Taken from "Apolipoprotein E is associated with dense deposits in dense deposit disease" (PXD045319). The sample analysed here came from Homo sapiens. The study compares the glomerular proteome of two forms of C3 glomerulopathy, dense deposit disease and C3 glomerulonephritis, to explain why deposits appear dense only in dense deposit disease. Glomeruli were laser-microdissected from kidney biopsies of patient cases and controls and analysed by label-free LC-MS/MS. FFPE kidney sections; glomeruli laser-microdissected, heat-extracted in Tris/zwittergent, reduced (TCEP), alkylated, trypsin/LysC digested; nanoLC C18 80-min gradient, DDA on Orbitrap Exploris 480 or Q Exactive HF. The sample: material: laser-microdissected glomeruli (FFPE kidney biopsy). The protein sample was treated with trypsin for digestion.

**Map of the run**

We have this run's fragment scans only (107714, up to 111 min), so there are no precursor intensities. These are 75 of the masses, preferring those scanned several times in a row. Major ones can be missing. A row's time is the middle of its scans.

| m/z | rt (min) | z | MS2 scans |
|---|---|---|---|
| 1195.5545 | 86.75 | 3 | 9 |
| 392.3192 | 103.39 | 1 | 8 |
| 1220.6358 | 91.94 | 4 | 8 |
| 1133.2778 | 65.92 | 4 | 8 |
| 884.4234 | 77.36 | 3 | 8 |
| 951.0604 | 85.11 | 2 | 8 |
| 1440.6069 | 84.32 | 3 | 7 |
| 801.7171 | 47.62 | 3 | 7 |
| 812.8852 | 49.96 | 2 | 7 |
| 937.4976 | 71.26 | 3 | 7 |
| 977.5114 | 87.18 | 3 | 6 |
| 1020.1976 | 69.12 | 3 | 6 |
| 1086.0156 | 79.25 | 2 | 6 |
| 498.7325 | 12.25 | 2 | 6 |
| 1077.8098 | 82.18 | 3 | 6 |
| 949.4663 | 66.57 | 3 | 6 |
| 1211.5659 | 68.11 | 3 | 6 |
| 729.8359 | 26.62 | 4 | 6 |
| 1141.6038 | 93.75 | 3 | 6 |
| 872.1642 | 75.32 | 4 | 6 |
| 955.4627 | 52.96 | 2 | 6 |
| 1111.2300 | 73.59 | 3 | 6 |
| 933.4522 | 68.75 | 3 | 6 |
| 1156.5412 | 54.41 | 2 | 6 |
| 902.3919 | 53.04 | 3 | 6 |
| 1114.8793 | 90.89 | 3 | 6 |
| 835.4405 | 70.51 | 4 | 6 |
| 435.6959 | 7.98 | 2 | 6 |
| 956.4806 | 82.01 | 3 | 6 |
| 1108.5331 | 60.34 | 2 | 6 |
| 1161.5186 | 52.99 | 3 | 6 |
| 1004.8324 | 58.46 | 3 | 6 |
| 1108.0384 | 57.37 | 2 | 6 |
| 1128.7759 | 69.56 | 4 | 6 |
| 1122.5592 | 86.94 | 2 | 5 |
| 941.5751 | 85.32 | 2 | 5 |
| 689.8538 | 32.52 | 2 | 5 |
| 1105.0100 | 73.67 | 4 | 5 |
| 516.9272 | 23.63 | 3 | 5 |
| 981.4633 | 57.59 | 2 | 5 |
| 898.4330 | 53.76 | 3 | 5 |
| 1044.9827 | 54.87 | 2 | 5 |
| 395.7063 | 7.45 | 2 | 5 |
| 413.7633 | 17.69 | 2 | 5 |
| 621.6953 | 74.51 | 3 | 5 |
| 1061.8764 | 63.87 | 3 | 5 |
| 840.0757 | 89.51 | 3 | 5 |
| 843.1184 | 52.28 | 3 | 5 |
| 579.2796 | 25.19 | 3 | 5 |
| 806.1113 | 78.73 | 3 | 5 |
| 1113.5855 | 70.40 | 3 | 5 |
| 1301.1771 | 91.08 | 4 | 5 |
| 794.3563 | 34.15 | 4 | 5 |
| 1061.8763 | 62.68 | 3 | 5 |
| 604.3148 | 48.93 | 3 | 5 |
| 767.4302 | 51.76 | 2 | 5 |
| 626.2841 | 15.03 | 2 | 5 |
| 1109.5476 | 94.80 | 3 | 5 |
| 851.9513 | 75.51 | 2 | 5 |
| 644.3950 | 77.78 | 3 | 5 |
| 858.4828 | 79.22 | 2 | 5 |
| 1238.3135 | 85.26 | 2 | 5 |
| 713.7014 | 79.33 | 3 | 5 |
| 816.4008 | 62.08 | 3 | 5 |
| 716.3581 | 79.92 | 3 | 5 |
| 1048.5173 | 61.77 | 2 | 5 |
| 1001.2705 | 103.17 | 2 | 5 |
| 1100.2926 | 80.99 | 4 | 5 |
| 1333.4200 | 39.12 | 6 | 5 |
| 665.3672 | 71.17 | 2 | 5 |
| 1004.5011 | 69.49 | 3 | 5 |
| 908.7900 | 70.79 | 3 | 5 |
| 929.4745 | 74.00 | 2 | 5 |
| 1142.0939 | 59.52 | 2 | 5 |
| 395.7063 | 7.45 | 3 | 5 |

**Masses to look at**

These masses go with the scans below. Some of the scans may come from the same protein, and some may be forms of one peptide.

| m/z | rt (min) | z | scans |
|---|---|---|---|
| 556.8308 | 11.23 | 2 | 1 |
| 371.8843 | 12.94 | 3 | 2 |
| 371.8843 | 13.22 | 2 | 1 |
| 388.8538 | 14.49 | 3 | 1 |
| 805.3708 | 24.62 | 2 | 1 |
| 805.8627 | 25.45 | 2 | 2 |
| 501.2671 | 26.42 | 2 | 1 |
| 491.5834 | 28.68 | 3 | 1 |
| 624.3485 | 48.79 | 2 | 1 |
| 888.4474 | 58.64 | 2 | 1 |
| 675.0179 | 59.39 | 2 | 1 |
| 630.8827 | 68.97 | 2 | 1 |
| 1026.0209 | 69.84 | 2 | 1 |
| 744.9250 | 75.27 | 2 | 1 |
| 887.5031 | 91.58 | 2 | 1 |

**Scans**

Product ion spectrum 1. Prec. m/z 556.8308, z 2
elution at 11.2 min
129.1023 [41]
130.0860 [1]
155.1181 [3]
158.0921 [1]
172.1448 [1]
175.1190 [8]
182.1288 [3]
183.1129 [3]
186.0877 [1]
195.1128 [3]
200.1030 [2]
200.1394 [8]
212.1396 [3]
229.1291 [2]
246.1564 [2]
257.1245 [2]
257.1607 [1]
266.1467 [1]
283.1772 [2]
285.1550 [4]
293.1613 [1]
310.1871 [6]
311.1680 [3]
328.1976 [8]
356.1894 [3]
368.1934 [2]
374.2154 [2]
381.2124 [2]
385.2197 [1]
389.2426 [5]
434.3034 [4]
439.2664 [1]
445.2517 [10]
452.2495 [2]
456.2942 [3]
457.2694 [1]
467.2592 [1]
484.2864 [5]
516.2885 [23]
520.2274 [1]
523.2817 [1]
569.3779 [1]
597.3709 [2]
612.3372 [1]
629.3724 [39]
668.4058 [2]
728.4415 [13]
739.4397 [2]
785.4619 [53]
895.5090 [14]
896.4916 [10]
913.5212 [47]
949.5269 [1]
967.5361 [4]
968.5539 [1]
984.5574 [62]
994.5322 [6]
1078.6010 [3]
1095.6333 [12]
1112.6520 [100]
Possible peptides:
1. KAQGVLAAQAR (99%)
Protein: Laminin subunit beta-2 (LAMB2, P55268)
Ions assigned:
precursor	1112.6520
y(10)	984.5574
y(8)	785.4619
y(9)	913.5212
y(6)	629.3724
y(5)	516.2885
y(7)	728.4415
y(9)-NH3	896.4916
y(4)	445.2517
y(1)	175.1190
b(2)	200.1394
b(3)	328.1976
b(3)-H2O	310.1871
b(5)	484.2864
int QGV	285.1550
y(10)-NH3	967.5361
b(2)-H2O	182.1288
b(3)-NH3	311.1680
a(5)	456.2942
b(2)-NH3	183.1129
y(2)	246.1564
b(6)	597.3709
int AQG	257.1245
b(7)	668.4058
int AQ	200.1030
b(8)	739.4397
b(4)-NH3	368.1934
y(2)-NH3	229.1291
y(3)	374.2154
a(2)	172.1448
y(1)-NH3	158.0921
b(4)	385.2197
b(5)-NH3	467.2592
a(6)	569.3779
int QG	186.0877

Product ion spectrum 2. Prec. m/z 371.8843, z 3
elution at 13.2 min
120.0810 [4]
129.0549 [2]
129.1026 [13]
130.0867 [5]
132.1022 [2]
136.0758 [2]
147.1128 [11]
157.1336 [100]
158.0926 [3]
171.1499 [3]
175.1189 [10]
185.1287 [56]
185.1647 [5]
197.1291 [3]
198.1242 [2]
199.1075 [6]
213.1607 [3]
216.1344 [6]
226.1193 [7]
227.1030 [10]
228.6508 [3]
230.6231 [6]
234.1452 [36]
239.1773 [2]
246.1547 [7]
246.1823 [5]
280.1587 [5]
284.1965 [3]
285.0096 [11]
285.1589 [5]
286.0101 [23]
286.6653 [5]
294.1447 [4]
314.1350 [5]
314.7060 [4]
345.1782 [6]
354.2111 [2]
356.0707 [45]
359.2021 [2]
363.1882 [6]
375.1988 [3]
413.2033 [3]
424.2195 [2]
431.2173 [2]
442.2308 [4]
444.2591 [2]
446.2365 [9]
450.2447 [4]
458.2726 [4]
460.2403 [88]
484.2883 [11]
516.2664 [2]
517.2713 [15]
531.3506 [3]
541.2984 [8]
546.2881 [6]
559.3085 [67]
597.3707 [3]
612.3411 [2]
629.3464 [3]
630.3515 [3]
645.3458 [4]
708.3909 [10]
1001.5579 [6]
Relative to scan 1, the neutral mass is about 0.98 Da heavier. Shared peaks include that scan's b(5), b(6), y(1) and y(2). Moved by the same mass: scan 1's y(3) to 375.1988, y(4) to 446.2365, y(5) to 517.2713, y(6) to 630.3515.
Possible peptides:
1. KAQGVLAAQ(deam)AR (85%)
Protein: Laminin subunit beta-2 (LAMB2, P55268)
Ions assigned:
y(5)	517.2713
b(5)	484.2883
y(1)	175.1189
y(4)	446.2365
y(2)	246.1547
b(6)	597.3707
y(6)	630.3515
y(3)	375.1988
y(1)-NH3	158.0926

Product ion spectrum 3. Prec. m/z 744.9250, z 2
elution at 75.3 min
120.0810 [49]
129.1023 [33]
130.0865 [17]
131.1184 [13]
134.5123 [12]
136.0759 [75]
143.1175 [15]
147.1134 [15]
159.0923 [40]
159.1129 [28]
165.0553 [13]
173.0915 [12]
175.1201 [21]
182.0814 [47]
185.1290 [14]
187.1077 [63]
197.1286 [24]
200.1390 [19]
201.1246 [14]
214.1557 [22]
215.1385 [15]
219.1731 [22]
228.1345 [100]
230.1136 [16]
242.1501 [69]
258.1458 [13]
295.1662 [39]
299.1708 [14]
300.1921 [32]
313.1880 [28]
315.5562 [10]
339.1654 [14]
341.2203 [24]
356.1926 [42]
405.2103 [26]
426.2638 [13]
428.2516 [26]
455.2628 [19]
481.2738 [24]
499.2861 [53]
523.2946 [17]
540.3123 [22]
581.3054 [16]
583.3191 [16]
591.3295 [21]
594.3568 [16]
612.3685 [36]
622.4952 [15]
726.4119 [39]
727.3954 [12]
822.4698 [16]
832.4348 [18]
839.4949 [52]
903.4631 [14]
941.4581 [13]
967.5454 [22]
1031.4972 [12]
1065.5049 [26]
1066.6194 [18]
Possible peptides:
1. SVLQAINLQVQIY (99%)
Protein: Laminin subunit beta-2 (LAMB2, P55268)
Ions assigned:
immonium Y	136.0759
b(2)	187.1077
b(5)	499.2861
b(8)	839.4949
y(1)	182.0814
int NLQ	356.1926
b(7)	726.4119
y(2)	295.1662
b(6)	612.3685
b(3)	300.1921
a(2)	159.1129
int LQA	313.1880
b(4)	428.2516
y(3)-H2O	405.2103
b(5)-H2O	481.2738
int VLQ	341.2203
b(9)	967.5454
int NLQV	455.2628
b(10)	1066.6194
b(8)-NH3	822.4698
b(6)-H2O	594.3568
int AIN	299.1708

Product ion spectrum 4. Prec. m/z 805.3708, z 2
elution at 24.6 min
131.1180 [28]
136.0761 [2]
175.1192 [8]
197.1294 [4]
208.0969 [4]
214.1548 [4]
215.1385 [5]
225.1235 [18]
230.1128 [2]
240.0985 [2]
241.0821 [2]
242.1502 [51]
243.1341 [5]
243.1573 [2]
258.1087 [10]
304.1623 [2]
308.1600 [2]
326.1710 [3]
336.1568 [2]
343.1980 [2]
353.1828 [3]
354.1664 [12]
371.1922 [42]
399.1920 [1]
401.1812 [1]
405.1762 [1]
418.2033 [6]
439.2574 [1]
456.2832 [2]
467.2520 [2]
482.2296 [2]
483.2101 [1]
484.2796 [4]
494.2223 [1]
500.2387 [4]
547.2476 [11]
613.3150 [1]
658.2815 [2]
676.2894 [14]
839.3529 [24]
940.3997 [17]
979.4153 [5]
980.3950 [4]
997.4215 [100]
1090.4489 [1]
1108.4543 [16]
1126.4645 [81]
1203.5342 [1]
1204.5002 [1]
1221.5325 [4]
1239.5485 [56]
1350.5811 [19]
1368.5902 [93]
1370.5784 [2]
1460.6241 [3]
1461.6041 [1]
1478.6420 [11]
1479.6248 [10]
Possible peptides:
1. LQELEGTYEENER (99%)
Protein: Laminin subunit beta-2 (LAMB2, P55268)
Ions assigned:
y(8)	997.4215
y(11)	1368.5902
y(9)	1126.4645
y(10)	1239.5485
b(2)	242.1502
b(3)	371.1922
y(6)	839.3529
y(11)-H2O	1350.5811
b(2)-NH3	225.1235
y(7)	940.3997
y(9)-H2O	1108.4543
y(5)	676.2894
b(3)-NH3	354.1664
y(4)	547.2476
y(12)-H2O	1478.6420
y(12)-NH3	1479.6248
int QE	258.1087
y(1)	175.1192
y(3)	418.2033
y(8)-H2O	979.4153
int EL-CO	215.1385
int EL	243.1341
b(4)	484.2796
y(10)-H2O	1221.5325
y(8)-NH3	980.3950
a(2)	214.1548
int QELE	500.2387
b(3)-H2O	353.1828
b(4)-NH3	467.2520
a(4)	456.2832
int QE-CO	230.1128
int QE-H2O	240.0985
y(2)	304.1623
y(5)-H2O	658.2815
immonium Y	136.0761
a(3)	343.1980
y(3)-NH3	401.1812
b(5)	613.3150

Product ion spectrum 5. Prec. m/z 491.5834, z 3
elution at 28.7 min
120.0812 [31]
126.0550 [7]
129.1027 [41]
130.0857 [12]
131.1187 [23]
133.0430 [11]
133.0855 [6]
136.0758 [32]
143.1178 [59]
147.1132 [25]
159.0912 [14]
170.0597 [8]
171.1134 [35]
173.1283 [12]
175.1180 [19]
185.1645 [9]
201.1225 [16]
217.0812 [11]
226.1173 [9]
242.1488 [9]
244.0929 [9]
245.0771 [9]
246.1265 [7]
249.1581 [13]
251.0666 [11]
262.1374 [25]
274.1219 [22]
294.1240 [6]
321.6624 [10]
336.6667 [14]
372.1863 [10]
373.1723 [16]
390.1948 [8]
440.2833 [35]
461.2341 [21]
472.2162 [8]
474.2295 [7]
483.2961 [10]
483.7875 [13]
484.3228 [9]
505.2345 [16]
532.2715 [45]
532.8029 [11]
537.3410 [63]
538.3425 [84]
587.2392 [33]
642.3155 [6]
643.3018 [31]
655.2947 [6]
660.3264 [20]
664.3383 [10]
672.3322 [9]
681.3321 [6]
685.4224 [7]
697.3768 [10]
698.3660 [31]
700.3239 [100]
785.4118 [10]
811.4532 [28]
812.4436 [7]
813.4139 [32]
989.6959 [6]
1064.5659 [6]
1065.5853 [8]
Possible peptides:
1. DEARDLLQAAQDK (99%)
Protein: Laminin subunit beta-2 (LAMB2, P55268)
Ions assigned:
b(6)	700.3239
y(5)	532.2715
y(1)-H2O	129.1027
b(5)	587.2392
b(7)	813.4139
y(6)-NH3	643.3018
y(1)	147.1132
y(2)	262.1374
y(4)	461.2341
y(6)	660.3264
y(3)-NH3	373.1723
y(1)-NH3	130.0857
a(2)	217.0812
y(3)-H2O	372.1863
y(6)-H2O++	321.6624
a(7)	785.4118
b(2)	245.0771
a(6)	672.3322
b(4)	472.2162
y(3)	390.1948
b(12)-NH3++	655.2947
y(6)-H2O	642.3155
b(5)++	294.1240

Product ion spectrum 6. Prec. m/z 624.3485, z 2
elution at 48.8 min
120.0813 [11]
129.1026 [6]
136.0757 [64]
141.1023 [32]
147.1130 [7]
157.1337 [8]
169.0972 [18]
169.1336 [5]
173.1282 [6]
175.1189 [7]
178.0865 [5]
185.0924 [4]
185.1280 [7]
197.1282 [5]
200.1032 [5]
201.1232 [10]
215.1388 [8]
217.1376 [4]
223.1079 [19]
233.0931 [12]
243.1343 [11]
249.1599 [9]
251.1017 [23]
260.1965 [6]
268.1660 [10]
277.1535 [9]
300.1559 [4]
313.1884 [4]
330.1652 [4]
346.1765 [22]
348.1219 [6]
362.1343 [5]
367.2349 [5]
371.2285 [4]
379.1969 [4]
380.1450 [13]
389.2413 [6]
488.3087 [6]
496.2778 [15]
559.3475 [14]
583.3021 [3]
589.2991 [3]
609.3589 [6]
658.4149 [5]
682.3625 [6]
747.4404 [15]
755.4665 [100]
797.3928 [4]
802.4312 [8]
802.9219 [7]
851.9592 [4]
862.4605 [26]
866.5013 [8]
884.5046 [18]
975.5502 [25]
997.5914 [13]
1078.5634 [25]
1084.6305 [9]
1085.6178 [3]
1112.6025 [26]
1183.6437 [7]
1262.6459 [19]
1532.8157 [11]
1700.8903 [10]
Possible peptides:
1. YSLEPVAVELK (99%)
Protein: Phosphoglycerate kinase 1 (PGK1, P00558)
Ions assigned:
y(7)	755.4665
immonium Y	136.0757
b(2)	251.1017
b(3)-H2O	346.1765
a(2)	223.1079
y(8)	884.5046
int PVAVE	496.2778
y(5)	559.3475
y(9)	997.5914
b(2)-H2O	233.0931
int LE	243.1343
int PVA	268.1660
int SL	201.1232
y(10)	1084.6305
y(8)-H2O	866.5013
int LE-CO	215.1388
y(1)	147.1130
y(2)	260.1965
int SL-CO	173.1282
int PVAVEL	609.3589
y(4)	488.3087
y(1)-H2O	129.1026
y(3)	389.2413
int PV-CO	169.1336
int PVAV	367.2349
y(6)	658.4149
int PV	197.1282
int AVE	300.1559
y(3)-H2O	371.2285
int SLE	330.1652
Likely co-fragmented peptide: ALIAQLPSPAIDHEQLR/3 at m/z 624.68, with y(1) 175.1189, b(2) 185.1280, y(5) 682.3625, y(6) 797.3928, y(9) 1078.5634, y(11) 1262.6459

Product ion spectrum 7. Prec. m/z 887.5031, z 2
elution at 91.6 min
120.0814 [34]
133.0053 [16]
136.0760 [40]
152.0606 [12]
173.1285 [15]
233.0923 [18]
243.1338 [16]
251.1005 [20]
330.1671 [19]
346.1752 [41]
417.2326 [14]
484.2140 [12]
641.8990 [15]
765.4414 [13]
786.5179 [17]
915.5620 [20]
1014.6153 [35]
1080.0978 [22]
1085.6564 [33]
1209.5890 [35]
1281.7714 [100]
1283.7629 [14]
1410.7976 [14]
Possible peptides:
1. YSLEPVAVELK(fo)SLLGK (30%)
2. YSLEPVAVELKSLLGK(fo) (10%)
Protein: Phosphoglycerate kinase 1 (PGK1, P00558), if the peptide is right
Ions assigned (best match):
y(12)	1281.7714
b(3)-H2O	346.1752
immonium Y	136.0760
y(9)	1014.6153
y(10)	1085.6564
b(2)	251.1005
y(8)	915.5620
int SLE	330.1671
b(2)-H2O	233.0923
y(7)	786.5179
int LE	243.1338
y(13)	1410.7976

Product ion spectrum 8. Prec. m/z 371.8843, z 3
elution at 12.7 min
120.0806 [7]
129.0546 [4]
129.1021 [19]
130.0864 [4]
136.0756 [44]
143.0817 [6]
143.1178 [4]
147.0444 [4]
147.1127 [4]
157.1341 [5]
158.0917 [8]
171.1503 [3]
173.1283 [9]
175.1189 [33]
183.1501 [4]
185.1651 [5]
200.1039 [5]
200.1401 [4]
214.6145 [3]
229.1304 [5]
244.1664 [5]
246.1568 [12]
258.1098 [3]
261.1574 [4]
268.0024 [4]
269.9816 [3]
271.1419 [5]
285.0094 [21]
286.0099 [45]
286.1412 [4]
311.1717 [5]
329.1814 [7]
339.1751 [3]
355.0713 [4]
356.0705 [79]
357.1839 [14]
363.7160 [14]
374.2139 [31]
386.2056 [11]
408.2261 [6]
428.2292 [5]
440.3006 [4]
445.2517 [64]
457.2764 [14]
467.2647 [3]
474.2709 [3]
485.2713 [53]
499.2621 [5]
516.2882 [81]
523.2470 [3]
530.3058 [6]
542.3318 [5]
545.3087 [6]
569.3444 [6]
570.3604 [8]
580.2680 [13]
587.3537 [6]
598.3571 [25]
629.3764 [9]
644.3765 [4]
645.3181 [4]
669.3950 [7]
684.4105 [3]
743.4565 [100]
Relative to scan 1, the neutral mass is about 0.98 Da heavier. The peaks in common include that scan's b(2), y(1), y(2), y(3), y(4), y(5) and y(6). Moved by the same mass: that scan's b(3) to 329.1814, b(4) to 386.2056, b(5) to 485.2713, b(6) to 598.3571, b(7) to 669.3950.
Possible peptides:
1. KAQ(deam)GVLAAQAR (99%)
Protein: Laminin subunit beta-2 (LAMB2, P55268)
Ions assigned:
y(5)	516.2882
y(4)	445.2517
b(5)	485.2713
y(1)	175.1189
y(3)	374.2139
b(6)	598.3571
y(3)-NH3	357.1839
a(5)	457.2764
y(2)	246.1568
b(4)	386.2056
y(6)	629.3764
y(1)-NH3	158.0917
a(6)	570.3604
b(7)	669.3950
b(3)	329.1814
int AA	143.0817
y(2)-NH3	229.1304
int AQ	200.1039
y(4)-NH3	428.2292
b(3)-H2O	311.1717
y(5)-NH3	499.2621
int AAQ	271.1419
int Q(deam)GV	286.1412
b(2)	200.1401
b(5)-H2O	467.2647
y(4)-NH3++	214.6145
int AQ(deam)G	258.1098

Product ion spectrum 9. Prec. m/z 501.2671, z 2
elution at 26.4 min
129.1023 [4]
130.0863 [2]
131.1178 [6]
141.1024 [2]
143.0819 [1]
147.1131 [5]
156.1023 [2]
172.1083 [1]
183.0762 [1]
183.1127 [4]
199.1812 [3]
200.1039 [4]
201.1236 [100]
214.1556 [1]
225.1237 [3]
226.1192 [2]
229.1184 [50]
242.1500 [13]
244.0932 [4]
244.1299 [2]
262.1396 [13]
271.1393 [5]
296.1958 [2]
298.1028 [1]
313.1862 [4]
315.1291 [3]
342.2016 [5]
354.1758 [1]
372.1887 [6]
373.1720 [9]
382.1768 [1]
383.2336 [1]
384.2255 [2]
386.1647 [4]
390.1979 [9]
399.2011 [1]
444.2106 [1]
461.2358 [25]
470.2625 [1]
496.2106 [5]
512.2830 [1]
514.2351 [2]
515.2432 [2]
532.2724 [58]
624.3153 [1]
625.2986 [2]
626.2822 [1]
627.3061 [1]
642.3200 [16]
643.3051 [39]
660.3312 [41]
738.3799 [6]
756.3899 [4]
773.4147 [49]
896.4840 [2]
Compared with scan 5, the neutral mass is about 471.21 Da lighter. Shared peaks include scan 5's y(1), y(2), y(3), y(4), y(5) and y(6). Shifted by that mass: that scan's b(6) to 229.1184 (b(2) here), b(7) to 342.2016 (b(3) here).
Possible peptides:
1. DLLQAAQDK (99%)
Protein: Laminin subunit beta-2 (LAMB2, P55268)
Ions assigned:
a(2)	201.1236
y(5)	532.2724
b(2)	229.1184
y(7)	773.4147
y(6)	660.3312
y(6)-NH3	643.3051
y(4)	461.2358
y(6)-H2O	642.3200
y(2)	262.1396
int LQ	242.1500
y(3)-NH3	373.1720
y(3)	390.1979
y(3)-H2O	372.1887
y(1)	147.1131
int QAA	271.1393
b(3)	342.2016
int QA	200.1039
y(1)-H2O	129.1023
int LQA	313.1862
y(7)-NH3	756.3899
int AAQD	386.1647
int QD	244.0932
int AQD	315.1291
y(5)-NH3	515.2432
int LQAA	384.2255
y(1)-NH3	130.0863
y(2)-H2O	244.1299
int AA	143.0819
b(4)	470.2625
y(4)-NH3	444.2106
int QAAQ	399.2011
int QA-CO	172.1083
int LQ-CO	214.1556

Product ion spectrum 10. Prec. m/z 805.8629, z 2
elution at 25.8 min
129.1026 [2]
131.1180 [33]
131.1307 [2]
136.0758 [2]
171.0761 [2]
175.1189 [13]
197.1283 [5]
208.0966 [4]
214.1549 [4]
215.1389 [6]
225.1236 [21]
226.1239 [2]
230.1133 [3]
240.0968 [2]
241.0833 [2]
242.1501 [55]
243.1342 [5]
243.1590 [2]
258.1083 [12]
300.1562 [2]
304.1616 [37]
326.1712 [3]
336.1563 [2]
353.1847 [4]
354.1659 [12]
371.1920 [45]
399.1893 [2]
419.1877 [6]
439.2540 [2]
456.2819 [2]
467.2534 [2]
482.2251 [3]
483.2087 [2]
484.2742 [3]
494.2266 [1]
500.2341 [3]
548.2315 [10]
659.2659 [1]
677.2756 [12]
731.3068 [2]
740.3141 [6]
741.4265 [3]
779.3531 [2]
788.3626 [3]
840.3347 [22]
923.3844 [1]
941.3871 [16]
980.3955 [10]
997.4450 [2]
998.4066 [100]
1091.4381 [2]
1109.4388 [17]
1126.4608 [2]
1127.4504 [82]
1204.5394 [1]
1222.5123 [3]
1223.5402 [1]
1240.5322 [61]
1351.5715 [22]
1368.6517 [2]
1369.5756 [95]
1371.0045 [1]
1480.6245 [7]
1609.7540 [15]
Relative to scan 4, this peptide measures about 0.98 Da heavier. The peaks in common include that scan's b(2), b(3), b(4), y(1) and y(2). Moved by the same mass: that scan's y(3) to 419.1877, y(4) to 548.2315, y(5) to 677.2756, y(6) to 840.3347, y(7) to 941.3871.
Possible peptides:
1. LQELEGTYEEN(deam)ER (99%)
Protein: Laminin subunit beta-2 (LAMB2, P55268)
Ions assigned:
y(8)	998.4066
y(11)	1369.5756
y(9)	1127.4504
y(10)	1240.5322
b(2)	242.1501
b(3)	371.1920
y(2)	304.1616
y(11)-H2O	1351.5715
y(6)	840.3347
b(2)-NH3	225.1236
y(9)-H2O	1109.4388
y(7)	941.3871
y(1)	175.1189
int QE	258.1083
b(3)-NH3	354.1659
y(5)	677.2756
y(4)	548.2315
y(8)-H2O	980.3955
y(3)	419.1877
int EL-CO	215.1389
y(12)-H2O++	740.3141
int EL	243.1342
a(2)	214.1549
b(3)-H2O	353.1847
int QELE	500.2341
b(4)	484.2742
y(10)-H2O	1222.5123
int QE-CO	230.1133
int QE-H2O	240.0968
b(4)-NH3	467.2534
immonium Y	136.0758
a(4)	456.2819
int LEG	300.1562
y(5)-H2O	659.2659

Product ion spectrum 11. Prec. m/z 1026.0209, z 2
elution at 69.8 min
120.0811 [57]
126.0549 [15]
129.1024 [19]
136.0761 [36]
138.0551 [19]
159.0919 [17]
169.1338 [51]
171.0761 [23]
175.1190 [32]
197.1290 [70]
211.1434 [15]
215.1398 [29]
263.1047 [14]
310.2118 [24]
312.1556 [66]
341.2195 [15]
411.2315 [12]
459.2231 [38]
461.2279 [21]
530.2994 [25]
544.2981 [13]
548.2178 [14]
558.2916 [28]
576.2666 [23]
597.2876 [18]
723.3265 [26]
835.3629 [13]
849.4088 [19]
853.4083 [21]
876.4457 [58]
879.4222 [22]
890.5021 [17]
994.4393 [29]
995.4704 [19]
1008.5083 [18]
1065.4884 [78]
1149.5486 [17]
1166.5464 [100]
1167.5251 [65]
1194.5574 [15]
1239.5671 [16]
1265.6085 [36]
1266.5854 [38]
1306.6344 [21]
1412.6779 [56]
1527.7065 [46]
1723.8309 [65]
Possible peptides:
1. ITLPVDFVTADK(fo)FDENAK (90%)
Protein: Phosphoglycerate kinase 1 (PGK1, P00558)
Ions assigned:
y(10)	1166.5464
y(9)	1065.4884
b(2)-H2O	197.1290
int PVD	312.1556
y(15)	1723.8309
immonium F	120.0811
y(12)	1412.6779
y(13)	1527.7065
int PVDF	459.2231
y(11)	1265.6085
y(8)	994.4393
b(2)	215.1398
int PVDFV	558.2916
y(6)	723.3265
b(3)-H2O	310.2118
y(5)	576.2666
y(7)	879.4222
y(15)-H2O++	853.4083
y(1)-H2O	129.1024
int LP	211.1434
int DF	263.1047

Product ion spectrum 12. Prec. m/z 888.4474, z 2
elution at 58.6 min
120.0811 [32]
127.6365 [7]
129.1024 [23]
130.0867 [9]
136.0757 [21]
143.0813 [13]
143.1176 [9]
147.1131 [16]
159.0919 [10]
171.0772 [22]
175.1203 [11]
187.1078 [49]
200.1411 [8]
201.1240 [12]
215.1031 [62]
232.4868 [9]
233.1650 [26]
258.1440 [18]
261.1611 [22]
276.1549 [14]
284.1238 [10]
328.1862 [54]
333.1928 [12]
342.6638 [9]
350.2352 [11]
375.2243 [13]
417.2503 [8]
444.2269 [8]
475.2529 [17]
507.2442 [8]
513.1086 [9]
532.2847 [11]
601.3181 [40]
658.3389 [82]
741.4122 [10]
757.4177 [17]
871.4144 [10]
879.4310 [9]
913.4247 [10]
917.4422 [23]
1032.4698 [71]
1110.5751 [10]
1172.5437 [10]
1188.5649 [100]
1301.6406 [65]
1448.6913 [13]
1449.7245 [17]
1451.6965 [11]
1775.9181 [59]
Possible peptides:
1. DVLFLK(fo)DC(cam)VGPEVEK (90%)
Protein: Phosphoglycerate kinase 1 (PGK1, P00558)
Ions assigned:
y(10)	1188.5649
y(6)	658.3389
y(9)	1032.4698
y(11)	1301.6406
b(2)	215.1031
b(3)	328.1862
a(2)	187.1078
y(5)	601.3181
immonium F	120.0811
int LF-CO	233.1650
y(8)	917.4422
y(1)-H2O	129.1024
int LF	261.1611
y(2)-H2O	258.1440
y(7)	757.4177
b(4)	475.2529
y(1)	147.1131
y(2)	276.1549
y(12)	1448.6913
y(3)	375.2243
int GPE	284.1238
precursor-H2O++	879.4310
y(1)-NH3	130.0867
int FLK(fo)	417.2503

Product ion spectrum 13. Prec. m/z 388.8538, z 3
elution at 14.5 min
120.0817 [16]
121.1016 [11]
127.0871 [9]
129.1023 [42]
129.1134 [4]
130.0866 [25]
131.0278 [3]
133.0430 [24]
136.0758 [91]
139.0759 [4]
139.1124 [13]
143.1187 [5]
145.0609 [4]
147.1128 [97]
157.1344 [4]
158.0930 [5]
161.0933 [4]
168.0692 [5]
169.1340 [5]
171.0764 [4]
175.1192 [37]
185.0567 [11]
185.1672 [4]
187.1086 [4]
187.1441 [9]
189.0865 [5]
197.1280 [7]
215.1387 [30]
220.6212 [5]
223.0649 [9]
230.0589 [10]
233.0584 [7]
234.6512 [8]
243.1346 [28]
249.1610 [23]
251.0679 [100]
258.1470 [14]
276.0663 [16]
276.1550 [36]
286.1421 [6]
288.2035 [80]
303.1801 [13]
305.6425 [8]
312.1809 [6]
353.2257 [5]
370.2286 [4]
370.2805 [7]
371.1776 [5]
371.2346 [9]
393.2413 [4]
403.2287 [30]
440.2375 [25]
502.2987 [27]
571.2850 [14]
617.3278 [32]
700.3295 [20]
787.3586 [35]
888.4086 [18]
Possible peptides:
1. YLTSEMHGAR (99%)
Protein: von Willebrand factor (VWF, P04275)
Ions assigned:
immonium Y	136.0758
y(1)	175.1192
y(7)	787.3586
y(4)	440.2375
a(2)	249.1610
y(6)	700.3295
y(8)	888.4086
y(5)	571.2850
y(3)	303.1801
y(5)++	286.1421
y(1)-NH3	158.0930
y(4)++	220.6212
immonium R	129.1134

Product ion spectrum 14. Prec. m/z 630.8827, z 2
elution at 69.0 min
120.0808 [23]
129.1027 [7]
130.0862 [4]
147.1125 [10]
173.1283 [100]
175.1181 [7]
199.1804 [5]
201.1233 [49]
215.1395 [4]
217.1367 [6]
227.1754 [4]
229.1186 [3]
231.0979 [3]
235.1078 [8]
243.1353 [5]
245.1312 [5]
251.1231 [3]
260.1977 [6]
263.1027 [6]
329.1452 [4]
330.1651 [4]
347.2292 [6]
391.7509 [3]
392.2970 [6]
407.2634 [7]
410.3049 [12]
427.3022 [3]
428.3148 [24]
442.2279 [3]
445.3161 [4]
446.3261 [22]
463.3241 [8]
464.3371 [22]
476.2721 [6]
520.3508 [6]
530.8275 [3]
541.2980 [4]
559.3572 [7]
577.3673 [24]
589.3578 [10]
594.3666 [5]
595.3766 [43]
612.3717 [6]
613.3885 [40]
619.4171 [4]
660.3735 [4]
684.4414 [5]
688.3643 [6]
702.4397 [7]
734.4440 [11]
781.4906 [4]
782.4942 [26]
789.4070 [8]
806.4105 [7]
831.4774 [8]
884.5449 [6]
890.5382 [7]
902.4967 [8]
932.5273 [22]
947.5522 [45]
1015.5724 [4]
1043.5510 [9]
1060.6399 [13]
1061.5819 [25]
Possible peptides:
1. SLLGK(fo)DVLFLK (90%)
Protein: Phosphoglycerate kinase 1 (PGK1, P00558) (or a close relative)
Ions assigned:
a(2)	173.1283
b(2)	201.1233
y(8)	947.5522
immonium F	120.0808
y(9)	1060.6399
y(6)	734.4440
y(1)	147.1125
y(1)-H2O	129.1027
y(7)	890.5382
y(3)	407.2634
y(4)	520.3508
y(2)	260.1977
y(5)	619.4171
y(1)-NH3	130.0862
int GK(fo)D	329.1452
int LGK(fo)D	442.2279
y(9)++	530.8275

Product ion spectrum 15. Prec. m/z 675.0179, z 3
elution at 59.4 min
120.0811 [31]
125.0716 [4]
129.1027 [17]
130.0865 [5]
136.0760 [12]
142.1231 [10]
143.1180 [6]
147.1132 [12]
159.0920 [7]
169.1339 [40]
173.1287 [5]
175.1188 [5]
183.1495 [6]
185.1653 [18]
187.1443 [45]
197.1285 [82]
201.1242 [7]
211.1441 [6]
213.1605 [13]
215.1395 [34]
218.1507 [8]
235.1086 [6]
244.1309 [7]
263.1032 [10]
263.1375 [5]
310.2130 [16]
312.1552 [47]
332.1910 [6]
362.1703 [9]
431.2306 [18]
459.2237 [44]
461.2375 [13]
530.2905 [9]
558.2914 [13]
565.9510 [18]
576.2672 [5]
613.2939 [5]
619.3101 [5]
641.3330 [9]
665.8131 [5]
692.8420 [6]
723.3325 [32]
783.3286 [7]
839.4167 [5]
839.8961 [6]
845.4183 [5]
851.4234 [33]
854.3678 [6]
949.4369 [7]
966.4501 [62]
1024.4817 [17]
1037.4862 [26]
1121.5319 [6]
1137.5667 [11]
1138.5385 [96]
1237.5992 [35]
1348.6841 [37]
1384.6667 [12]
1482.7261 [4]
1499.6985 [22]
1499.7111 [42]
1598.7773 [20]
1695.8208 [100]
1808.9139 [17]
Relative to scan 11, this peptide measures about 28.00 Da lighter. Shared peaks include scan 11's b(2), y(5) and y(6). Moved by the same mass: that scan's y(7) to 851.4234, y(8) to 966.4501, y(9) to 1037.4862, y(10) to 1138.5385, y(11) to 1237.5992.
Possible peptides:
1. ITLPVDFVTADKFDENAK (99%)
Protein: Phosphoglycerate kinase 1 (PGK1, P00558)
Ions assigned:
y(15)	1695.8208
y(10)	1138.5385
b(2)-H2O	197.1285
y(8)	966.4501
int PVD	312.1552
a(2)	187.1443
int PVDF	459.2237
y(11)	1237.5992
b(2)	215.1395
y(7)	851.4234
y(6)	723.3325
immonium F	120.0811
y(9)	1037.4862
y(13)	1499.6985
y(14)	1598.7773
y(15)+++	565.9510
y(16)	1808.9139
y(1)-H2O	129.1027
b(3)-H2O	310.2130
int PVDFV	558.2914
y(4)	461.2375
y(1)	147.1132
y(12)	1384.6667
int DF	263.1032
y(6)++	362.1703
y(2)	218.1507
y(2)-NH3	201.1242
y(8)-NH3	949.4369
int DK	244.1309
y(15)-NH3++	839.8961
int LP	211.1441
y(12)++	692.8420
y(10)-NH3	1121.5319
int DF-CO	235.1086
int LP-CO	183.1495
y(3)	332.1910
y(1)-NH3	130.0865
y(5)	576.2672
y(15)-H2O++	839.4167
y(11)++	619.3101

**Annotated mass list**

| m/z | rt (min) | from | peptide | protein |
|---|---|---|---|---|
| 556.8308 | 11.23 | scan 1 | KAQGVLAAQAR | LAMB2 |
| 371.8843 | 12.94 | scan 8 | KAQ(deam)GVLAAQAR | LAMB2 |
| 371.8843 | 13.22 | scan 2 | KAQGVLAAQ(deam)AR | LAMB2 |
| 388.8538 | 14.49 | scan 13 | YLTSEMHGAR | VWF |
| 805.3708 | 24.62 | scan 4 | LQELEGTYEENER | LAMB2 |
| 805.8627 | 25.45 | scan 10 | LQELEGTYEEN(deam)ER | LAMB2 |
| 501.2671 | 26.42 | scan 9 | DLLQAAQDK | LAMB2 |
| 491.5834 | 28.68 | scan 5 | DEARDLLQAAQDK | LAMB2 |
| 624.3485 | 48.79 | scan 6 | YSLEPVAVELK | PGK1 |
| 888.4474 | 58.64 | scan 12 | DVLFLK(fo)DC(cam)VGPEVEK | PGK1 |
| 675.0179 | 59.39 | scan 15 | ITLPVDFVTADKFDENAK | PGK1 |
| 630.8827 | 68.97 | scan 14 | SLLGK(fo)DVLFLK | PGK1 (or a close relative) |
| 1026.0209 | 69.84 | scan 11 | ITLPVDFVTADK(fo)FDENAK | PGK1 |
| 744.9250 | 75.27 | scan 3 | SVLQAINLQVQIY | LAMB2 |
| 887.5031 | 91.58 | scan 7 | YSLEPVAVELK(fo)SLLGK (only a guess) | PGK1, if the peptide is right |

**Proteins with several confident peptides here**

- Scans 1, 2, 3, 4, 5, 8, 9 and 10: 5 peptides of Laminin subunit beta-2 (LAMB2, P55268). These scans cover residues 1720-1730, 1736-1748, 1752-1764 and 1782-1794 of its 1798 residues.
- Scans 6, 11, 12, 14 and 15: 4 peptides of Phosphoglycerate kinase 1 (PGK1, P00558). These scans cover residues 76-106 and 280-297 of its 417 residues. 1 of the peptides could also come from a close relative. Scan 7 may belong here too.